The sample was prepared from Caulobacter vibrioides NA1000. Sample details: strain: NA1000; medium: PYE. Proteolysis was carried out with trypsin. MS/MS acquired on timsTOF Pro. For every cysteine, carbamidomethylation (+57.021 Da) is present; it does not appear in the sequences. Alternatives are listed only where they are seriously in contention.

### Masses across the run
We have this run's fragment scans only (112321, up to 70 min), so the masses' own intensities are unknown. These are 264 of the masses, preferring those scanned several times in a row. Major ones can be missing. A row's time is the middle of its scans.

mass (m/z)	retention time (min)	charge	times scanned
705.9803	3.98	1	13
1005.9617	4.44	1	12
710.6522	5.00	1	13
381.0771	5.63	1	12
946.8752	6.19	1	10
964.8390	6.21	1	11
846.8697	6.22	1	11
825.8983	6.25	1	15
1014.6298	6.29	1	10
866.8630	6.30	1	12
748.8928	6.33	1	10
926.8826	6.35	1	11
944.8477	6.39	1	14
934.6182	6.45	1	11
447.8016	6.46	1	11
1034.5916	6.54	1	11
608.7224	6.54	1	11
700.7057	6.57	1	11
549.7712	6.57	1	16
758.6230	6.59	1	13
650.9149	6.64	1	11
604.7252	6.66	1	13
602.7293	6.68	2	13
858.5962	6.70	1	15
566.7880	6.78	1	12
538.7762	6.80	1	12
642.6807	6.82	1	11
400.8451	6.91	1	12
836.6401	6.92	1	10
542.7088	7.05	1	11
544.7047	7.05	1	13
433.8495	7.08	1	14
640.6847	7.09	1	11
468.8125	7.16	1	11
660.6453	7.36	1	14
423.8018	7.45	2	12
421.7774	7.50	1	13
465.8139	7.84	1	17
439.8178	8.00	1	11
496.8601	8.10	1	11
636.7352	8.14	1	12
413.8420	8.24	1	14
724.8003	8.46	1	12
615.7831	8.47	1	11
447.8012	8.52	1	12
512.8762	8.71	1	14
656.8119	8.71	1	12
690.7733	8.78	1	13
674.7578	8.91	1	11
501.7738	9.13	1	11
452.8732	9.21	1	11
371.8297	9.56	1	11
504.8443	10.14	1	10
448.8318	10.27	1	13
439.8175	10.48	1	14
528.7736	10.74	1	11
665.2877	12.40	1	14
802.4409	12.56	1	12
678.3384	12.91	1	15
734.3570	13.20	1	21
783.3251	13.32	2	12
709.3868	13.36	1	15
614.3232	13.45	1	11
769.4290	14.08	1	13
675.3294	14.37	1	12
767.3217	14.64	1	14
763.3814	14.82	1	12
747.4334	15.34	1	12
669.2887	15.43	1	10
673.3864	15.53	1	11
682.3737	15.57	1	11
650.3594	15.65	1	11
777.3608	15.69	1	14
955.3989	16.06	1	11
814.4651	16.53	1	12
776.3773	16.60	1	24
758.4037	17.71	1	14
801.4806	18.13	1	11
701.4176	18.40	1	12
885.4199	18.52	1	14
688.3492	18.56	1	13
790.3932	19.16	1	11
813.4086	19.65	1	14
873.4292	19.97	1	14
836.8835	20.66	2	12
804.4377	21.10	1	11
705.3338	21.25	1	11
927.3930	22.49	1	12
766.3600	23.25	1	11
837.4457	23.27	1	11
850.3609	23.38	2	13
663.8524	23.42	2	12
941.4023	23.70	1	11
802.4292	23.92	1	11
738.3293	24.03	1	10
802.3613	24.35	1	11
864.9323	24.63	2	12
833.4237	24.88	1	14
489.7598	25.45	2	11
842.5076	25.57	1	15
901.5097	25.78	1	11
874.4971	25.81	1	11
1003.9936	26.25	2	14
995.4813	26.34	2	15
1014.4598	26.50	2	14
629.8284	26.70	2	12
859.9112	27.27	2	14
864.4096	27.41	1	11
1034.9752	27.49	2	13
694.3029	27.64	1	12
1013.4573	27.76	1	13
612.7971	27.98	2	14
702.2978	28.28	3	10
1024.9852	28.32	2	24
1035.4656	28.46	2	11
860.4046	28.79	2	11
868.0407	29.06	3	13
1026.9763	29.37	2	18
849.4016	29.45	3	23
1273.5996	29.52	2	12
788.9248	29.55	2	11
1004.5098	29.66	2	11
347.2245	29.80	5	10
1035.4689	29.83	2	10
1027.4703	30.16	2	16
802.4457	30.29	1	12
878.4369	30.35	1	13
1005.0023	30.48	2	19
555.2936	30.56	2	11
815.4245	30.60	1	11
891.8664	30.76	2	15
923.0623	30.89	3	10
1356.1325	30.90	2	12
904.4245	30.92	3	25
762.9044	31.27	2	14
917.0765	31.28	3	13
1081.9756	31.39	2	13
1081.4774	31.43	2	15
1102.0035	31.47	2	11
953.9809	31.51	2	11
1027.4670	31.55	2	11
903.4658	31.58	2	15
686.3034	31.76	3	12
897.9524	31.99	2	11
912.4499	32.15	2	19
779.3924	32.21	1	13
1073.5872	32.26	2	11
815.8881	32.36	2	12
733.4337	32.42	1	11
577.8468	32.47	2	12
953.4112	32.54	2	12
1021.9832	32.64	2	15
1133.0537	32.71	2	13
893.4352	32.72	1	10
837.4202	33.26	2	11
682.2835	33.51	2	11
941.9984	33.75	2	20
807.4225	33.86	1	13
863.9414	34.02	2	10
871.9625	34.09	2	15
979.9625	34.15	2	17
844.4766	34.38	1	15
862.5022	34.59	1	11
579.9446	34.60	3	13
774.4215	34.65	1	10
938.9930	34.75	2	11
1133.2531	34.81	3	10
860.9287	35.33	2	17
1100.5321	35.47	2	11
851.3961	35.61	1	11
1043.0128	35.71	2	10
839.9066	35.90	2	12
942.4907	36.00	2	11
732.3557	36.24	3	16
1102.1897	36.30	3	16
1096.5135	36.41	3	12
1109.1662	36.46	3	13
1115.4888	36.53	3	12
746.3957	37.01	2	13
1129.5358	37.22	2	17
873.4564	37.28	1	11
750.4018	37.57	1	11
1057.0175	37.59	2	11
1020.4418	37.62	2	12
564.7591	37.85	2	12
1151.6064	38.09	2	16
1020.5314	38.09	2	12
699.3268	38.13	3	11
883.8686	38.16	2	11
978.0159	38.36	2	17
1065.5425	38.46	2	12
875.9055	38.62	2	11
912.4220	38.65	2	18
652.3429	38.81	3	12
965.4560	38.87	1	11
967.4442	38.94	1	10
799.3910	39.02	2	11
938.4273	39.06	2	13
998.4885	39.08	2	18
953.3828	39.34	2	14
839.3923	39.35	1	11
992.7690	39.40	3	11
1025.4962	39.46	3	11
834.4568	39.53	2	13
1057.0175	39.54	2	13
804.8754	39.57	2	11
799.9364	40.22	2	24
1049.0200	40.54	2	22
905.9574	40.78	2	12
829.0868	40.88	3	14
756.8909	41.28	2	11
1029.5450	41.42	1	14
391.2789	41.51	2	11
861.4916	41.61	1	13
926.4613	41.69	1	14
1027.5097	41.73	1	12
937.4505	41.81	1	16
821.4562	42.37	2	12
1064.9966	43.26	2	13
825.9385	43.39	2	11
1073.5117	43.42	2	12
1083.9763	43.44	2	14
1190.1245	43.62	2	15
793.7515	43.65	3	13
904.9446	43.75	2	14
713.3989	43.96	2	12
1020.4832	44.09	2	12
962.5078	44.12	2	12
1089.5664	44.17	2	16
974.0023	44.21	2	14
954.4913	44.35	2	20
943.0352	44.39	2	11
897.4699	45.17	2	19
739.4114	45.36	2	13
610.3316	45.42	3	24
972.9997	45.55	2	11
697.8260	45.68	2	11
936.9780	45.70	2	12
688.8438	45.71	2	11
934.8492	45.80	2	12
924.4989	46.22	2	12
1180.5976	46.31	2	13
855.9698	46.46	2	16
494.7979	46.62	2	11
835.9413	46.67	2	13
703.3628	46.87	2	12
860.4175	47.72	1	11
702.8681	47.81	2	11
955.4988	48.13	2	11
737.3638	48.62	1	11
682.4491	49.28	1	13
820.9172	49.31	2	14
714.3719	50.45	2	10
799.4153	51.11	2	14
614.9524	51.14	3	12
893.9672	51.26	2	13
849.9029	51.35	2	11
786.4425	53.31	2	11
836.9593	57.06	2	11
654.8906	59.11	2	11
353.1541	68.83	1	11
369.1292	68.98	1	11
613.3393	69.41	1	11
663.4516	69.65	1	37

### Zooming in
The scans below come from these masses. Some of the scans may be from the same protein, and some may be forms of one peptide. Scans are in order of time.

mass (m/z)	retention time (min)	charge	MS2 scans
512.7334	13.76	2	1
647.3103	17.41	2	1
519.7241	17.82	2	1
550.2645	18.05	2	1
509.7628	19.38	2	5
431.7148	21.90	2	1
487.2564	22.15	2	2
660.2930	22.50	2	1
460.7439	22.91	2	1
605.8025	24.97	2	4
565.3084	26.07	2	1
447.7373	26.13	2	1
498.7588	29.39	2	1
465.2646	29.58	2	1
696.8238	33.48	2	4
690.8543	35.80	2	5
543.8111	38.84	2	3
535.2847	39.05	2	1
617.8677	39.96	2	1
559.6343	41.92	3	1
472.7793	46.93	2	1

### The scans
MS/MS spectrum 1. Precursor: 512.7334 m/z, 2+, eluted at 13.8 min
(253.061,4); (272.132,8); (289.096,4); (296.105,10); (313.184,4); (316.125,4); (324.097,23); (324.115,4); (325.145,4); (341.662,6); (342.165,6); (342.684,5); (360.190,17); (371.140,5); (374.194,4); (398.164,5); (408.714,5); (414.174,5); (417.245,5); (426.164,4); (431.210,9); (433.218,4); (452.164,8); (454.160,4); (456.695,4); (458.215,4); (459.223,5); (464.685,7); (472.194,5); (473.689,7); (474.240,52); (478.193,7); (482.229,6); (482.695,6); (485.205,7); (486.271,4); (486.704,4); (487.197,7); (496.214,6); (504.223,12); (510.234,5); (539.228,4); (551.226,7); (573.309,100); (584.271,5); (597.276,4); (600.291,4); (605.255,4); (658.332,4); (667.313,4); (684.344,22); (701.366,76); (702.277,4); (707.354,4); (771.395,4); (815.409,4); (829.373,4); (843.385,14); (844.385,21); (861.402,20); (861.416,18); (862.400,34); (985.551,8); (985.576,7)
Rank 1: YCQVNANR
Confidence in the match: 0.95
Other contenders: -
Source protein: TonB-dependent receptor (CCNA_00615, A0A0H3C5V2)
Ions assigned:
- 272.13: y2-17
- 289.10: CQ internal
- 296.11: a2
- 324.10: b2
- 431.21: y7(2+)
- 452.16: b3
- 474.24: y4
- 504.22: prec-17(2+)
- 551.23: b4
- 573.31: y5
- 684.34: y6-17
- 701.37: y6
- 844.39: y7-17
- 861.40: y7

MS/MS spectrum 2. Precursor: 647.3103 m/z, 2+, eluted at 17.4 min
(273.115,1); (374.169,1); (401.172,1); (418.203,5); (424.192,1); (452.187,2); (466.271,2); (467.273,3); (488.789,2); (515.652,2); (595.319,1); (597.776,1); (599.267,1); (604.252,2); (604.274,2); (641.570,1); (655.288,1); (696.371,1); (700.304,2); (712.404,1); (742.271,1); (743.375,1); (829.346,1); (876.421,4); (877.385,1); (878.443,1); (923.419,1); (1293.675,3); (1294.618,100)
Rank 1: VRDFATADGADR
Confidence in the match: 0.90
Other contenders: -
Source protein: Holliday junction branch migration complex subunit RuvB (ruvB, B8H454)
Ions assigned:
- 273.12: y2-17
- 401.17: y4-17
- 418.20: y4
- 597.78: y11(2+)
- 604.27: y6
- 743.38: b7-18
- 876.42: b8
- 923.42: y9

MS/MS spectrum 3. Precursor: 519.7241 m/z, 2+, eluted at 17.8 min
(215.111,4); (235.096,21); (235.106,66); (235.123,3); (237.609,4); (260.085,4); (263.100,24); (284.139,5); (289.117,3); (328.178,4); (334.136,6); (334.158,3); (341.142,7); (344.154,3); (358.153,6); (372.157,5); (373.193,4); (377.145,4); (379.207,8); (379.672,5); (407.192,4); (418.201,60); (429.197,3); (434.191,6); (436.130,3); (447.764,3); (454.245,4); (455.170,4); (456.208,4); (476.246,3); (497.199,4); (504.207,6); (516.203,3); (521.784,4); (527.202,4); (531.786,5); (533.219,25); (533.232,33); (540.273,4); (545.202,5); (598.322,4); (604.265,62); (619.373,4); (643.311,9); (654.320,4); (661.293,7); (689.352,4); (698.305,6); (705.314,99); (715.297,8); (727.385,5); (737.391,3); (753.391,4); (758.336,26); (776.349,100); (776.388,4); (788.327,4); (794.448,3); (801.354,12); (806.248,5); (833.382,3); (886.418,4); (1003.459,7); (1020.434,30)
Rank 1: DFATADGADR
Confidence in the match: 0.99
Other contenders: -
Source protein: Holliday junction branch migration complex subunit RuvB (ruvB, B8H454)
Ions assigned:
- 235.11: a2
- 263.10: b2
- 334.14: b3
- 344.15: y3-17
- 379.67: y8-18(2+)
- 418.20: y4
- 516.20: y5-17
- 533.23: y5
- 604.27: y6
- 705.31: y7
- 758.34: y8-18
- 776.35: y8

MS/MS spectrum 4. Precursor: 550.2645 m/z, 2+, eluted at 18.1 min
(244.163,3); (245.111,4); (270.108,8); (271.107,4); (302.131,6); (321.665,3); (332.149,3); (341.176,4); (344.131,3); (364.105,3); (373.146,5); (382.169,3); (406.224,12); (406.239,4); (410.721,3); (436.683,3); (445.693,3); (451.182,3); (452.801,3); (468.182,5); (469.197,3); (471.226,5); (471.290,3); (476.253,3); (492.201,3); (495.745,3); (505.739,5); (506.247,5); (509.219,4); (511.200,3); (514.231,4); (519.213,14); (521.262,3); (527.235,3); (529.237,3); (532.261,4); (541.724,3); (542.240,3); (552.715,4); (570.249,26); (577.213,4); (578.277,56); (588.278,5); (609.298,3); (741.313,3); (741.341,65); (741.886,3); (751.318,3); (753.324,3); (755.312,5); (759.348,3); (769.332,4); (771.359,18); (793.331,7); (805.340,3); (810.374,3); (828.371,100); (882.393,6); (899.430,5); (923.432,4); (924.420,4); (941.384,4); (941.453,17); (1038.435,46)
Rank 1: ASLSYGDSTAK
Confidence in the match: 0.99
Other contenders: -
Source protein: TonB-dependent receptor (CCNA_00615, A0A0H3C5V2)
Ions assigned:
- 244.16: a3
- 341.18: b4-18
- 406.22: y4
- 471.23: y9(2+)
- 505.74: y10-18(2+)
- 521.26: y5
- 578.28: y6
- 741.34: y7
- 810.37: y8-18
- 828.37: y8
- 882.39: b9
- 923.43: y9-18
- 924.42: y9-17
- 941.45: y9

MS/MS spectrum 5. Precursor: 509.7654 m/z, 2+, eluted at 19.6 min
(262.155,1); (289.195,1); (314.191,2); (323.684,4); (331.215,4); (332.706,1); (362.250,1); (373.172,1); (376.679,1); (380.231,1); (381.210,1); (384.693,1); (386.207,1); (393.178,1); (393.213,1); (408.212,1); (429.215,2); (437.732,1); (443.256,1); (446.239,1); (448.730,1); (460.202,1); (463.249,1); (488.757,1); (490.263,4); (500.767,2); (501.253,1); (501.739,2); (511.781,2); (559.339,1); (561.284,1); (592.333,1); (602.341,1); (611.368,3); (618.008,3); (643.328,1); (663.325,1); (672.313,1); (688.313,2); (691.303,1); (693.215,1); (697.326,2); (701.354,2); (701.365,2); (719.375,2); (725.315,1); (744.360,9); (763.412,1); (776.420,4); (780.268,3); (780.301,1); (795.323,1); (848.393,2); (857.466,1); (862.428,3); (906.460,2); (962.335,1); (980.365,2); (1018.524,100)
Rank 1: SGLDSLDRR
Confidence in the match: 0.99
Other contenders: -
Source protein: Holliday junction branch migration complex subunit RuvB (ruvB, B8H454)
Ions assigned:
- 314.19: y2-17
- 323.68: y5(2+)
- 331.22: y2
- 373.17: b4
- 429.22: y3-17
- 437.73: y7(2+)
- 446.24: y3
- 460.20: b5
- 500.77: prec-18(2+)
- 501.25: prec-17(2+)
- 559.34: y4
- 688.31: b7
- 744.36: y6-17
- 1018.52: prec

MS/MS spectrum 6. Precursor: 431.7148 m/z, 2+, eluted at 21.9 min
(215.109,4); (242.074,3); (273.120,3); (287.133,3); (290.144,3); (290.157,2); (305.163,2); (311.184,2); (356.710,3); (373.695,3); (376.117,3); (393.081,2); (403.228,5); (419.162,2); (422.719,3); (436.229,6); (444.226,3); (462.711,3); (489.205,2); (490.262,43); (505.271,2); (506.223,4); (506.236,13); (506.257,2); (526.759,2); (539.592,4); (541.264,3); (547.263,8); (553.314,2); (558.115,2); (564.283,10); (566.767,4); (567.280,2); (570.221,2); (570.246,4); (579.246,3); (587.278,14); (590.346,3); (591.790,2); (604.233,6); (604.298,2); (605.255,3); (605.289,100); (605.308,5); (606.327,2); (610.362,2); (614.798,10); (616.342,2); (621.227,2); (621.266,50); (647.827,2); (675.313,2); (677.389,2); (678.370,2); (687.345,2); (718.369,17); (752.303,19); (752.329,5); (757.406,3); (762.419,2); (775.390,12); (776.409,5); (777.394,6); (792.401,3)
Rank 1: SGLDSLDR
Confidence in the match: 0.99
Other contenders: -
Source protein: Holliday junction branch migration complex subunit RuvB (ruvB, B8H454)
Ions assigned:
- 273.12: y2-17
- 290.14: y2
- 403.23: y3
- 490.26: y4
- 587.28: y5-18
- 605.29: y5
- 718.37: y6
- 775.39: y7

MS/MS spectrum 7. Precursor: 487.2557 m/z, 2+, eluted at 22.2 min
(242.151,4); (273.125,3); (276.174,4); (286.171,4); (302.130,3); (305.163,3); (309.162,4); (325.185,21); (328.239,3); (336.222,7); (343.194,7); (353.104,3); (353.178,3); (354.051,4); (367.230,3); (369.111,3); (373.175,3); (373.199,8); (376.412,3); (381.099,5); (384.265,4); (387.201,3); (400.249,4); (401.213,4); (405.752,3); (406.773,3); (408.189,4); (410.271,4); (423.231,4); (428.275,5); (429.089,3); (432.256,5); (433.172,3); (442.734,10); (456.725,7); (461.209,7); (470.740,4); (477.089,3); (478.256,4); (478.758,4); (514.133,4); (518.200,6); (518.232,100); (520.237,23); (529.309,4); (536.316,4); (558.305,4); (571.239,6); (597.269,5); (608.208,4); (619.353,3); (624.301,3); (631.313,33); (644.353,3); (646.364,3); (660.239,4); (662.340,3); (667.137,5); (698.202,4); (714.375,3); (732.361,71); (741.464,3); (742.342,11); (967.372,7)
Rank 1: AGLTIGGNDR
Confidence in the match: 0.99
Other contenders: -
Source protein: TonB-dependent receptor (CCNA_00615, A0A0H3C5V2)
Ions assigned:
- 242.15: b3
- 325.19: b4-18
- 343.19: b4
- 423.23: y8(2+)
- 442.73: y9-18(2+)
- 461.21: y4
- 478.26: prec-18(2+)
- 478.76: prec-18(2+) 13C
- 518.23: y5
- 631.31: y6
- 732.36: y7

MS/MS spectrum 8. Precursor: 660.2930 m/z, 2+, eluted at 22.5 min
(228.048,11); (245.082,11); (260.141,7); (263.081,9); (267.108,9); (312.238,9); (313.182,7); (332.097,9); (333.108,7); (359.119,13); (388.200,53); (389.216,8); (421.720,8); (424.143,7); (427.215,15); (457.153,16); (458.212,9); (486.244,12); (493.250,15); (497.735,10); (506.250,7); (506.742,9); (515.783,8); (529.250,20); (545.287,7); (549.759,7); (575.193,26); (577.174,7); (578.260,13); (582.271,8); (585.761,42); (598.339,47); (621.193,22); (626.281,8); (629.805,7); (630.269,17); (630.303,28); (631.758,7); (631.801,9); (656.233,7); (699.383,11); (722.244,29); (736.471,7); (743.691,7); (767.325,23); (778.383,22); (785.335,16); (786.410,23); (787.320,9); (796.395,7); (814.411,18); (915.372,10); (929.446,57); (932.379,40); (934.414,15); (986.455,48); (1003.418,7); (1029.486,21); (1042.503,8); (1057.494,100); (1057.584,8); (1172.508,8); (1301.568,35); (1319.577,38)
Rank 1: KMGAPLTDDGADE
Confidence in the match: 0.99
Other contenders: -
Source protein: Holliday junction branch migration complex subunit RuvB (ruvB, B8H454)
Ions assigned:
- 260.14: b2
- 359.12: DDGA internal
- 388.20: b4
- 427.22: PLTD internal
- 529.25: b11(2+)
- 598.34: b6
- 621.19: y6
- 699.38: b7
- 722.24: y7
- 786.41: a8
- 796.40: b8-18
- 814.41: b8
- 929.45: b9
- 932.38: y9
- 986.46: b10
- 1003.42: y10
- 1057.49: b11
- 1172.51: b12
- 1319.58: prec

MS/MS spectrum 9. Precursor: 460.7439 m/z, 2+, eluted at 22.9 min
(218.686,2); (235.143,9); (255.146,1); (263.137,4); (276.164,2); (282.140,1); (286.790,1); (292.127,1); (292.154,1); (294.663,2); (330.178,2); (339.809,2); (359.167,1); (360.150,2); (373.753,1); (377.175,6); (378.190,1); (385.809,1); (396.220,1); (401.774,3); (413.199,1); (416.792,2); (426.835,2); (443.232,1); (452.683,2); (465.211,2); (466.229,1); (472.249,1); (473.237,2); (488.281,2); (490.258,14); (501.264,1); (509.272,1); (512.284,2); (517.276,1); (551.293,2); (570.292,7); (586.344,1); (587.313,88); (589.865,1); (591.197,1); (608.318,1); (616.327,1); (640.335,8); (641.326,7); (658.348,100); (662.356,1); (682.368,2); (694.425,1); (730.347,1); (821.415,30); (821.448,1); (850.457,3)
Rank 1: VYAPLSDR
Confidence in the match: 0.99
Other contenders: -
Source protein: TonB-dependent receptor (CCNA_00615, A0A0H3C5V2)
Ions assigned:
- 235.14: a2
- 263.14: b2
- 359.17: y3-18
- 360.15: y3-17
- 377.18: y3
- 413.20: PLSD internal
- 472.25: y4-18
- 473.24: y4-17
- 490.26: y4
- 587.31: y5
- 640.34: y6-18
- 641.33: y6-17
- 658.35: y6
- 821.42: y7

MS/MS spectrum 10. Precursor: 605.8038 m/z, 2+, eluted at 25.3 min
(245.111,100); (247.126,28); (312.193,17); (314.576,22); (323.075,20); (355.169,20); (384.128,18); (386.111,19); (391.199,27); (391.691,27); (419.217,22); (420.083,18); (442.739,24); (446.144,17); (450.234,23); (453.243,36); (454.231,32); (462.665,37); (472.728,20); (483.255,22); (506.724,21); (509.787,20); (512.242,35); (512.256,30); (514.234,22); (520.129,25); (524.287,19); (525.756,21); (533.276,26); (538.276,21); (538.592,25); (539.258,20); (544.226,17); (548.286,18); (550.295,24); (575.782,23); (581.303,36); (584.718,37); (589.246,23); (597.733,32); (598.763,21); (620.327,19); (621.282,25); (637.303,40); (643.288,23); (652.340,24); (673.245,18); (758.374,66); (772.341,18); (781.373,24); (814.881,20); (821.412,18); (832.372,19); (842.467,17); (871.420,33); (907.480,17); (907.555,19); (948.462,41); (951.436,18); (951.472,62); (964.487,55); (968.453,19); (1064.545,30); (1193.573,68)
Rank 1: GPGQLPTGQAGVE
Confidence in the match: 0.35
Other contenders: -
Source protein: TonB-dependent receptor (CCNA_00615, A0A0H3C5V2), if the peptide is right
Ions assigned:
- 247.13: y2
- 453.24: b5
- 533.28: b6-17
- 550.30: b6
- 758.37: y8
- 907.48: b10
- 964.49: b11

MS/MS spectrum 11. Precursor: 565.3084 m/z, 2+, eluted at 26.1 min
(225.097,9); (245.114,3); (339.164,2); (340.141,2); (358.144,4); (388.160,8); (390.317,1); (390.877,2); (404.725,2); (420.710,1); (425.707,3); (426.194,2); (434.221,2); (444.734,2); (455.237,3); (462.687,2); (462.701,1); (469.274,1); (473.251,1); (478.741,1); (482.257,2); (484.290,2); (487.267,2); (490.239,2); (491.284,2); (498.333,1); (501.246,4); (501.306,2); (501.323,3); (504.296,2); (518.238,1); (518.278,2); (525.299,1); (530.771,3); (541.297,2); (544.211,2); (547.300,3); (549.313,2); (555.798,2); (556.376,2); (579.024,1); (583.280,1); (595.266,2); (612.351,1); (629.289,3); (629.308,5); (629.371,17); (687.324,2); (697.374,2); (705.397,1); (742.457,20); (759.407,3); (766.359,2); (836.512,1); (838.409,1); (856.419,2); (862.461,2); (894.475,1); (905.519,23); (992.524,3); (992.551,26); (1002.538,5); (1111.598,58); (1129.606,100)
Rank 1: HSYIQLNVR
Confidence in the match: 0.99
Other contenders: -
Source protein: TonB-dependent receptor (CCNA_00615, A0A0H3C5V2)
Ions assigned:
- 225.10: b2
- 388.16: b3
- 469.27: IQLN internal
- 473.25: a4
- 484.29: y4-17
- 501.25: b4
- 501.31: y4
- 612.35: y5-17
- 629.31: b5
- 629.37: y5
- 742.46: y6
- 838.41: b7-18
- 856.42: b7
- 905.52: y7
- 992.55: y8
- 1129.61: prec

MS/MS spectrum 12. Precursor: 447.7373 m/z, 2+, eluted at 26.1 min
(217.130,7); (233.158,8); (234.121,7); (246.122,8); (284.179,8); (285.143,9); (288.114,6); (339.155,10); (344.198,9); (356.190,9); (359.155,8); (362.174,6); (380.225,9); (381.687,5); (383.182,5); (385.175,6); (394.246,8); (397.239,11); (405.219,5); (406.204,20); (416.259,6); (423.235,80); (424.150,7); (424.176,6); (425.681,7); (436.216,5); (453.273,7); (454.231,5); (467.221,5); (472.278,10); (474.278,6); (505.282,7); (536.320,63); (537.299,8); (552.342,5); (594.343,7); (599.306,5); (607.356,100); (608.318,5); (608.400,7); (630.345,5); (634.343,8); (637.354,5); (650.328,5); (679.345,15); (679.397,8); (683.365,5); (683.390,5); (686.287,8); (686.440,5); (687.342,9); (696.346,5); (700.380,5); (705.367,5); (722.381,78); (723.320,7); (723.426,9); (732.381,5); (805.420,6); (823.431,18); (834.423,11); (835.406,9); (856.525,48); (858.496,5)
Rank 1: ATDALTFR
Confidence in the match: 0.99
Other contenders: -
Source protein: TonB-dependent receptor (CCNA_00615, A0A0H3C5V2)
Ions assigned:
- 359.16: b4
- 405.22: y3-18
- 406.20: y3-17
- 423.24: y3
- 454.23: b5-18
- 536.32: y4
- 607.36: y5
- 722.38: y6
- 805.42: y7-18
- 823.43: y7

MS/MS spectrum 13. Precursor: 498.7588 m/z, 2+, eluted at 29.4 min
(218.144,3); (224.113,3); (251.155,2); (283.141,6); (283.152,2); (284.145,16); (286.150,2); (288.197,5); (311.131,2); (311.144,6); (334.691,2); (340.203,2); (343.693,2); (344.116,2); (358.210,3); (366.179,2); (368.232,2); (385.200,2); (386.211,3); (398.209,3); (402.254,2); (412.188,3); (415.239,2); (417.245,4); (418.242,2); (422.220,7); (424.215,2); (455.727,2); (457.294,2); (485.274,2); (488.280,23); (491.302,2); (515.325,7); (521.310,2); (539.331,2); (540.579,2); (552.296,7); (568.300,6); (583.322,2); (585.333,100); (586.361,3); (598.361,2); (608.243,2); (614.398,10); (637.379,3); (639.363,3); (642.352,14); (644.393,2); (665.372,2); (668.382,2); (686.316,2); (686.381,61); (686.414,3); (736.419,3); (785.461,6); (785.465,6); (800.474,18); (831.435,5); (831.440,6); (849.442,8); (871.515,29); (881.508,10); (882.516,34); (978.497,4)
Rank 1: FYTPAELR
Confidence in the match: 0.99
Other contenders: -
Source protein: Holliday junction branch migration complex subunit RuvB (ruvB, B8H454)
Ions assigned:
- 283.14: a2
- 311.14: b2
- 334.69: y6-18(2+)
- 343.69: y6(2+)
- 412.19: b3
- 417.25: y3
- 488.28: y4
- 568.30: y5-17
- 585.33: y5
- 668.38: y6-18
- 686.38: y6
- 831.44: y7-18
- 849.44: y7

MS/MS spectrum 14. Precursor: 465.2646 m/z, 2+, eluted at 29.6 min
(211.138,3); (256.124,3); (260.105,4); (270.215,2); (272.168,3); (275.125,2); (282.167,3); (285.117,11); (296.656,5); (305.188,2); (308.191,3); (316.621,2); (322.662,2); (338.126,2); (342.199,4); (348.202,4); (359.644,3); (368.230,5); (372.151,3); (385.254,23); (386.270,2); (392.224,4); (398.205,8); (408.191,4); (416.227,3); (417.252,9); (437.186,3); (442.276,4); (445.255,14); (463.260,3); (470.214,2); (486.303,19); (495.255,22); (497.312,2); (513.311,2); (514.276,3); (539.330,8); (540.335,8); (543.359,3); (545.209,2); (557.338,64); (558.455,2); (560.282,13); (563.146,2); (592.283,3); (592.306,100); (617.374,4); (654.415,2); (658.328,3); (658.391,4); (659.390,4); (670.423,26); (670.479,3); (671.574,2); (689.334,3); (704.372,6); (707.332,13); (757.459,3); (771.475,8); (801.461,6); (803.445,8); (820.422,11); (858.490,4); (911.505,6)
Rank 1: AGMLATPLR
Confidence in the match: 0.99
Other contenders: -
Source protein: Holliday junction branch migration complex subunit RuvB (ruvB, B8H454)
Ions assigned:
- 260.11: b3
- 368.23: y3-17
- 385.25: y3
- 486.30: y4
- 539.33: y5-18
- 557.34: y5
- 670.42: y6
- 801.46: y7
- 858.49: y8

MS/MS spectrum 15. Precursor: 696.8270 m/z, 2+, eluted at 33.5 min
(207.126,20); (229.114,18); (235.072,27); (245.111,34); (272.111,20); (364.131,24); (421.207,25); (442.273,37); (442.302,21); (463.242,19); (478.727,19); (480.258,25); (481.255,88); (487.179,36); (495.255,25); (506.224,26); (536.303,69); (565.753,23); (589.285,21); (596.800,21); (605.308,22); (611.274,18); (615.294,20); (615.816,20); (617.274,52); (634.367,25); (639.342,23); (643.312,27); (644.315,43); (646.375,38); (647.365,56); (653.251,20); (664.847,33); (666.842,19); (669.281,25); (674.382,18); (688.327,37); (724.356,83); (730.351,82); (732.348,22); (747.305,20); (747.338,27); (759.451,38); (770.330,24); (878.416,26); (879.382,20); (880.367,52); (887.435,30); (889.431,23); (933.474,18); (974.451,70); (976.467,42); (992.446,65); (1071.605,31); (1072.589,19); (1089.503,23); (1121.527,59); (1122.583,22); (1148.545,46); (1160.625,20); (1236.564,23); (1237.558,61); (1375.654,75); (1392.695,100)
Rank 1: GVDFSYTQHLPE
Confidence in the match: 0.99
Other contenders: -
Source protein: TonB-dependent receptor (CCNA_00615, A0A0H3C5V2)
Ions assigned:
- 245.11: y2
- 478.73: y8-18(2+)
- 480.26: TQHL internal
- 495.26: y4
- 506.22: b5
- 605.31: y5-18
- 669.28: b6
- 724.36: y6
- 770.33: b7
- 880.37: b8-18
- 887.44: y7
- 974.45: y8
- 1121.53: y9
- 1148.55: b10
- 1236.56: y10

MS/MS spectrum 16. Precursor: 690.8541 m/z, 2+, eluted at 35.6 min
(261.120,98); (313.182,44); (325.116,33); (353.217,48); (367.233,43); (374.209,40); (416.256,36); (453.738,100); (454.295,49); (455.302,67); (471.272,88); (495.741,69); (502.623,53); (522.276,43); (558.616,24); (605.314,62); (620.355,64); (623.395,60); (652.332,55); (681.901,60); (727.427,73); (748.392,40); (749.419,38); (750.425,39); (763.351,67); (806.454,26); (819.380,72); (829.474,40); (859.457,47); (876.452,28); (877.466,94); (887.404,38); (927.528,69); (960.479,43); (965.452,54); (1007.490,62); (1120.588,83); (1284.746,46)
Rank 1: PYLMQQGFIQR
Confidence in the match: 0.99
Other contenders: -
Source protein: Holliday junction branch migration complex subunit RuvB (ruvB, B8H454)
Ions assigned:
- 261.12: b2
- 374.21: b3
- 416.26: y3
- 495.74: y8-17(2+)
- 620.36: y5
- 748.39: y6
- 859.46: y7-17
- 876.45: y7
- 965.45: b8
- 1007.49: y8
- 1120.59: y9

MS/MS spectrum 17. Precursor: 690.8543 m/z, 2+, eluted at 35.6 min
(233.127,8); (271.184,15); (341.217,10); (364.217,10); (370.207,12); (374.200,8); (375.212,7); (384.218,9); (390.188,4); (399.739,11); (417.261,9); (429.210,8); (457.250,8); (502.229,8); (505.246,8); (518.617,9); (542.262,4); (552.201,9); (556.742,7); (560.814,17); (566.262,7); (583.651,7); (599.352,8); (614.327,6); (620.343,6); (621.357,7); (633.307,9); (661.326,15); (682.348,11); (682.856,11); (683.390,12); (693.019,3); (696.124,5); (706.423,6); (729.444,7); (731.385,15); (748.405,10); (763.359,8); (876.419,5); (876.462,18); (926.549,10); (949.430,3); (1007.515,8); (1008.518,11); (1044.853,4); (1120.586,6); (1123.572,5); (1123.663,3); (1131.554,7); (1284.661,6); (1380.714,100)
The same precursor as scan 16 and at about the same time. Recurring here: that scan's b3, y5, y6, y7 and y9.
Rank 1: PYLMQQGFIQR
Confidence in the match: 0.99
Other contenders: -
Source protein: Holliday junction branch migration complex subunit RuvB (ruvB, B8H454)
Ions assigned:
- 233.13: a2
- 374.20: b3
- 505.25: b4
- 620.34: y5
- 633.31: b5
- 682.35: prec-17(2+)
- 731.39: y6-17
- 748.41: y6
- 876.46: y7
- 1007.52: y8
- 1120.59: y9

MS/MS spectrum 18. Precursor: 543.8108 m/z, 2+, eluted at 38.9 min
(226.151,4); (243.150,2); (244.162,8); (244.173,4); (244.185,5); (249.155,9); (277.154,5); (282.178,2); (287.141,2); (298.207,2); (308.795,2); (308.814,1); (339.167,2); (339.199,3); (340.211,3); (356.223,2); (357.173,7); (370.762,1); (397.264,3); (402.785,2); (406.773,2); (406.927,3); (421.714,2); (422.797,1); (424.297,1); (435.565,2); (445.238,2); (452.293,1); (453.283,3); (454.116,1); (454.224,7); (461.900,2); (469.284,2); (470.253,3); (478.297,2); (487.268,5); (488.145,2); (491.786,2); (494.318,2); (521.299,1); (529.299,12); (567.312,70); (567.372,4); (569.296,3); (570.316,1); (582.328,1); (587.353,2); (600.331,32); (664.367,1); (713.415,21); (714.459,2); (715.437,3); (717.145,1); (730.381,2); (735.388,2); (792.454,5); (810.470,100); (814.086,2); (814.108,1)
Rank 1: LYPLAGLDPK
Confidence in the match: 0.99
Other contenders: -
Source protein: DUF885 domain-containing protein (CCNA_03382, A0A0H3CCY9)
Ions assigned:
- 244.16: y2
- 249.16: a2
- 277.15: b2
- 282.18: PLA internal
- 339.20: PLAG internal
- 357.17: AGLD internal
- 469.28: b4-18
- 487.27: y9(2+)
- 529.30: y5
- 567.31: PLAGLD internal
- 582.33: y6-18
- 600.33: y6
- 713.42: y7
- 792.45: y8-18
- 810.47: y8

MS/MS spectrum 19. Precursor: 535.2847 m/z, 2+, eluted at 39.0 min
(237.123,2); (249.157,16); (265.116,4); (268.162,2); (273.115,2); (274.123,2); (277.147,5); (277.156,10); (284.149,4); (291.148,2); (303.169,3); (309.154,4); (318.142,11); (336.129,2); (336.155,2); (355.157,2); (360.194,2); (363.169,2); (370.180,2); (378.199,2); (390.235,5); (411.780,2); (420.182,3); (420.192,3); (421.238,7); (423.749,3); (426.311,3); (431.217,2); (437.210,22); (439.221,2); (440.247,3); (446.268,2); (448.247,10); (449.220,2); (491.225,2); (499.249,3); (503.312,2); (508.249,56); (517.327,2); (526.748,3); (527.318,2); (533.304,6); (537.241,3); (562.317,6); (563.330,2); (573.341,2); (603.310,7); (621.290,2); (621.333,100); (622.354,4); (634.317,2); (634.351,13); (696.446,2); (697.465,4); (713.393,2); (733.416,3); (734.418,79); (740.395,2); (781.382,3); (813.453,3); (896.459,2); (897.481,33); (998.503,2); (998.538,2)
Rank 1: ATYLIAFDR
Confidence in the match: 0.99
Other contenders: -
Source protein: TonB-dependent receptor (CCNA_00615, A0A0H3C5V2)
Ions assigned:
- 237.12: TY-28 internal
- 249.16: YL-28 internal
- 265.12: TY internal
- 273.12: y2-17
- 277.16: YL internal
- 318.14: b3-18
- 336.16: b3
- 378.20: TYL internal
- 390.24: YLI internal
- 420.19: y3-17
- 437.21: y3
- 491.23: y4-17
- 508.25: y4
- 562.32: b5
- 621.33: y5
- 734.42: y6
- 897.48: y7
- 998.54: y8

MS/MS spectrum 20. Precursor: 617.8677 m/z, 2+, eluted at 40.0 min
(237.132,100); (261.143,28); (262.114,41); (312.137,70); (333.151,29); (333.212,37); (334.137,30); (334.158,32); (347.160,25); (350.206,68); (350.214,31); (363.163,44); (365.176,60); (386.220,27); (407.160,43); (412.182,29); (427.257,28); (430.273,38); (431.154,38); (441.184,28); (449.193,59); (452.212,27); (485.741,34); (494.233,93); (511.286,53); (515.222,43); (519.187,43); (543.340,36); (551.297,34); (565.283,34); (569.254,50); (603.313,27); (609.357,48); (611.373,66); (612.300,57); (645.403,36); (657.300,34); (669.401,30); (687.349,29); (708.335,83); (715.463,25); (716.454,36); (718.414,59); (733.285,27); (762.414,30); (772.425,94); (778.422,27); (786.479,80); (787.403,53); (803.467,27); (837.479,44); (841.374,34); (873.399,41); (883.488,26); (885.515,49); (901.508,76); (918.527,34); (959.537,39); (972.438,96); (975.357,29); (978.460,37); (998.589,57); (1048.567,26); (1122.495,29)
Rank 1: HVLLFGPPGLGK
Confidence in the match: 0.60
Other contenders: -
Source protein: Holliday junction branch migration complex subunit RuvB (ruvB, B8H454), if the peptide is right
Ions assigned:
- 237.13: b2
- 350.21: b3
- 609.36: prec-17(2+)
- 772.43: y8
- 885.52: y9
- 998.59: y10

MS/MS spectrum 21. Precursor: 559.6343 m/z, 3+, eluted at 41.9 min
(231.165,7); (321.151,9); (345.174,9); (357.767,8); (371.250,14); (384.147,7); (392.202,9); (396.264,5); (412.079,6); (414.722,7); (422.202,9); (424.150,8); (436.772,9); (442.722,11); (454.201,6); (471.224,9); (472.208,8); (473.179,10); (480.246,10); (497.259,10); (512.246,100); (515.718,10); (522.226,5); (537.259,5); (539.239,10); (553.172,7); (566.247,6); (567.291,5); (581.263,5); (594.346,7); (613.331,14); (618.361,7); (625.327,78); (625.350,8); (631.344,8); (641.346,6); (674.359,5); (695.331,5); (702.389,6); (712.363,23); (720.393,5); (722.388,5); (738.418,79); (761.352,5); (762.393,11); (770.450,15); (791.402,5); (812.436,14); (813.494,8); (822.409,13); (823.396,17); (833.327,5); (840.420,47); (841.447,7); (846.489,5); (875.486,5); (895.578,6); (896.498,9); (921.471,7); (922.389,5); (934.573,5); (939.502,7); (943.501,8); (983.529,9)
Rank 1: APSLAQSGAGVLLSSYR
Confidence in the match: 0.90
Other contenders: -
Source protein: TonB-dependent receptor (CCNA_00615, A0A0H3C5V2)
Ions assigned:
- 321.15: y2-17
- 512.25: y4
- 625.33: y5
- 695.33: b8-17
- 702.39: y14-18(2+)
- 712.36: b8
- 720.39: y6-18
- 738.42: y6
- 822.41: b10-18
- 823.40: b10-17
- 840.42: b10
- 921.47: b11-18
- 939.50: b11

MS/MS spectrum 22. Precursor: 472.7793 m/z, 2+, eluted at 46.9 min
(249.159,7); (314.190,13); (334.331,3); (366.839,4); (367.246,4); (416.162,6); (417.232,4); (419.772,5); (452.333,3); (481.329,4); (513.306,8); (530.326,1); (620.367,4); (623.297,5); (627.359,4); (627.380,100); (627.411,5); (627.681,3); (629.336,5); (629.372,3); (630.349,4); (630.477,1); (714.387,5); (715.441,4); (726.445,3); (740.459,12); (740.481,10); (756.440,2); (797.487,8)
Rank 1: FGIPIRLE
Confidence in the match: 0.99
Other contenders: -
Source protein: Holliday junction branch migration complex subunit RuvB (ruvB, B8H454)
Ions assigned:
- 314.19: y5(2+)
- 367.25: PIR internal
- 513.31: y4-17
- 530.33: y4
- 627.38: y5
- 740.46: y6
- 797.49: y7

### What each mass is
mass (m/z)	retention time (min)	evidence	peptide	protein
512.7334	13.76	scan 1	YCQVNANR	TonB-dependent receptor (A0A0H3C5V2)
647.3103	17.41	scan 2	VRDFATADGADR	ruvB
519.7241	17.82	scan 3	DFATADGADR	ruvB
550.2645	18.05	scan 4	ASLSYGDSTAK	TonB-dependent receptor (A0A0H3C5V2)
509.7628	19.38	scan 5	SGLDSLDRR	ruvB
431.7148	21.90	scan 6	SGLDSLDR	ruvB
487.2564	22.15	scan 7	AGLTIGGNDR	TonB-dependent receptor (A0A0H3C5V2)
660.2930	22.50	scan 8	KMGAPLTDDGADE	ruvB
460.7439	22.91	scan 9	VYAPLSDR	TonB-dependent receptor (A0A0H3C5V2)
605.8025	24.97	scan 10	GPGQLPTGQAGVE (only a guess)	TonB-dependent receptor (A0A0H3C5V2), if the peptide is right
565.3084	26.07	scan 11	HSYIQLNVR	TonB-dependent receptor (A0A0H3C5V2)
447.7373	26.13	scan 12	ATDALTFR	TonB-dependent receptor (A0A0H3C5V2)
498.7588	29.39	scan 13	FYTPAELR	ruvB
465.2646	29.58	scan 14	AGMLATPLR	ruvB
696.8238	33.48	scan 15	GVDFSYTQHLPE	TonB-dependent receptor (A0A0H3C5V2)
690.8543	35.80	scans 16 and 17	PYLMQQGFIQR	ruvB
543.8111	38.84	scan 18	LYPLAGLDPK	DUF885 domain-containing protein (A0A0H3CCY9)
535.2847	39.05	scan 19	ATYLIAFDR	TonB-dependent receptor (A0A0H3C5V2)
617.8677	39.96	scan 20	HVLLFGPPGLGK (uncertain)	ruvB, if the peptide is right
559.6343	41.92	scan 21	APSLAQSGAGVLLSSYR	TonB-dependent receptor (A0A0H3C5V2)
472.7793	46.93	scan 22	FGIPIRLE	ruvB

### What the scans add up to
- Scans 1, 4, 7, 9, 11, 12, 15, 19 and 21: 9 peptides of TonB-dependent receptor (CCNA_00615, A0A0H3C5V2). These scans cover residues 230-240, 328-335, 456-465, 623-630, 659-666, 675-691, 812-823, 835-843 and 927-935 of its 972 residues. Scan 10 may belong here too.
- Scans 2, 3, 5, 6, 8, 13, 14, 16, 17 and 22: 9 peptides of Holliday junction branch migration complex subunit RuvB (ruvB, B8H454). These scans cover residues 162-170, 173-188, 197-209, 228-239, 257-265 and 301-311 of its 346 residues. Scan 20 may belong here too.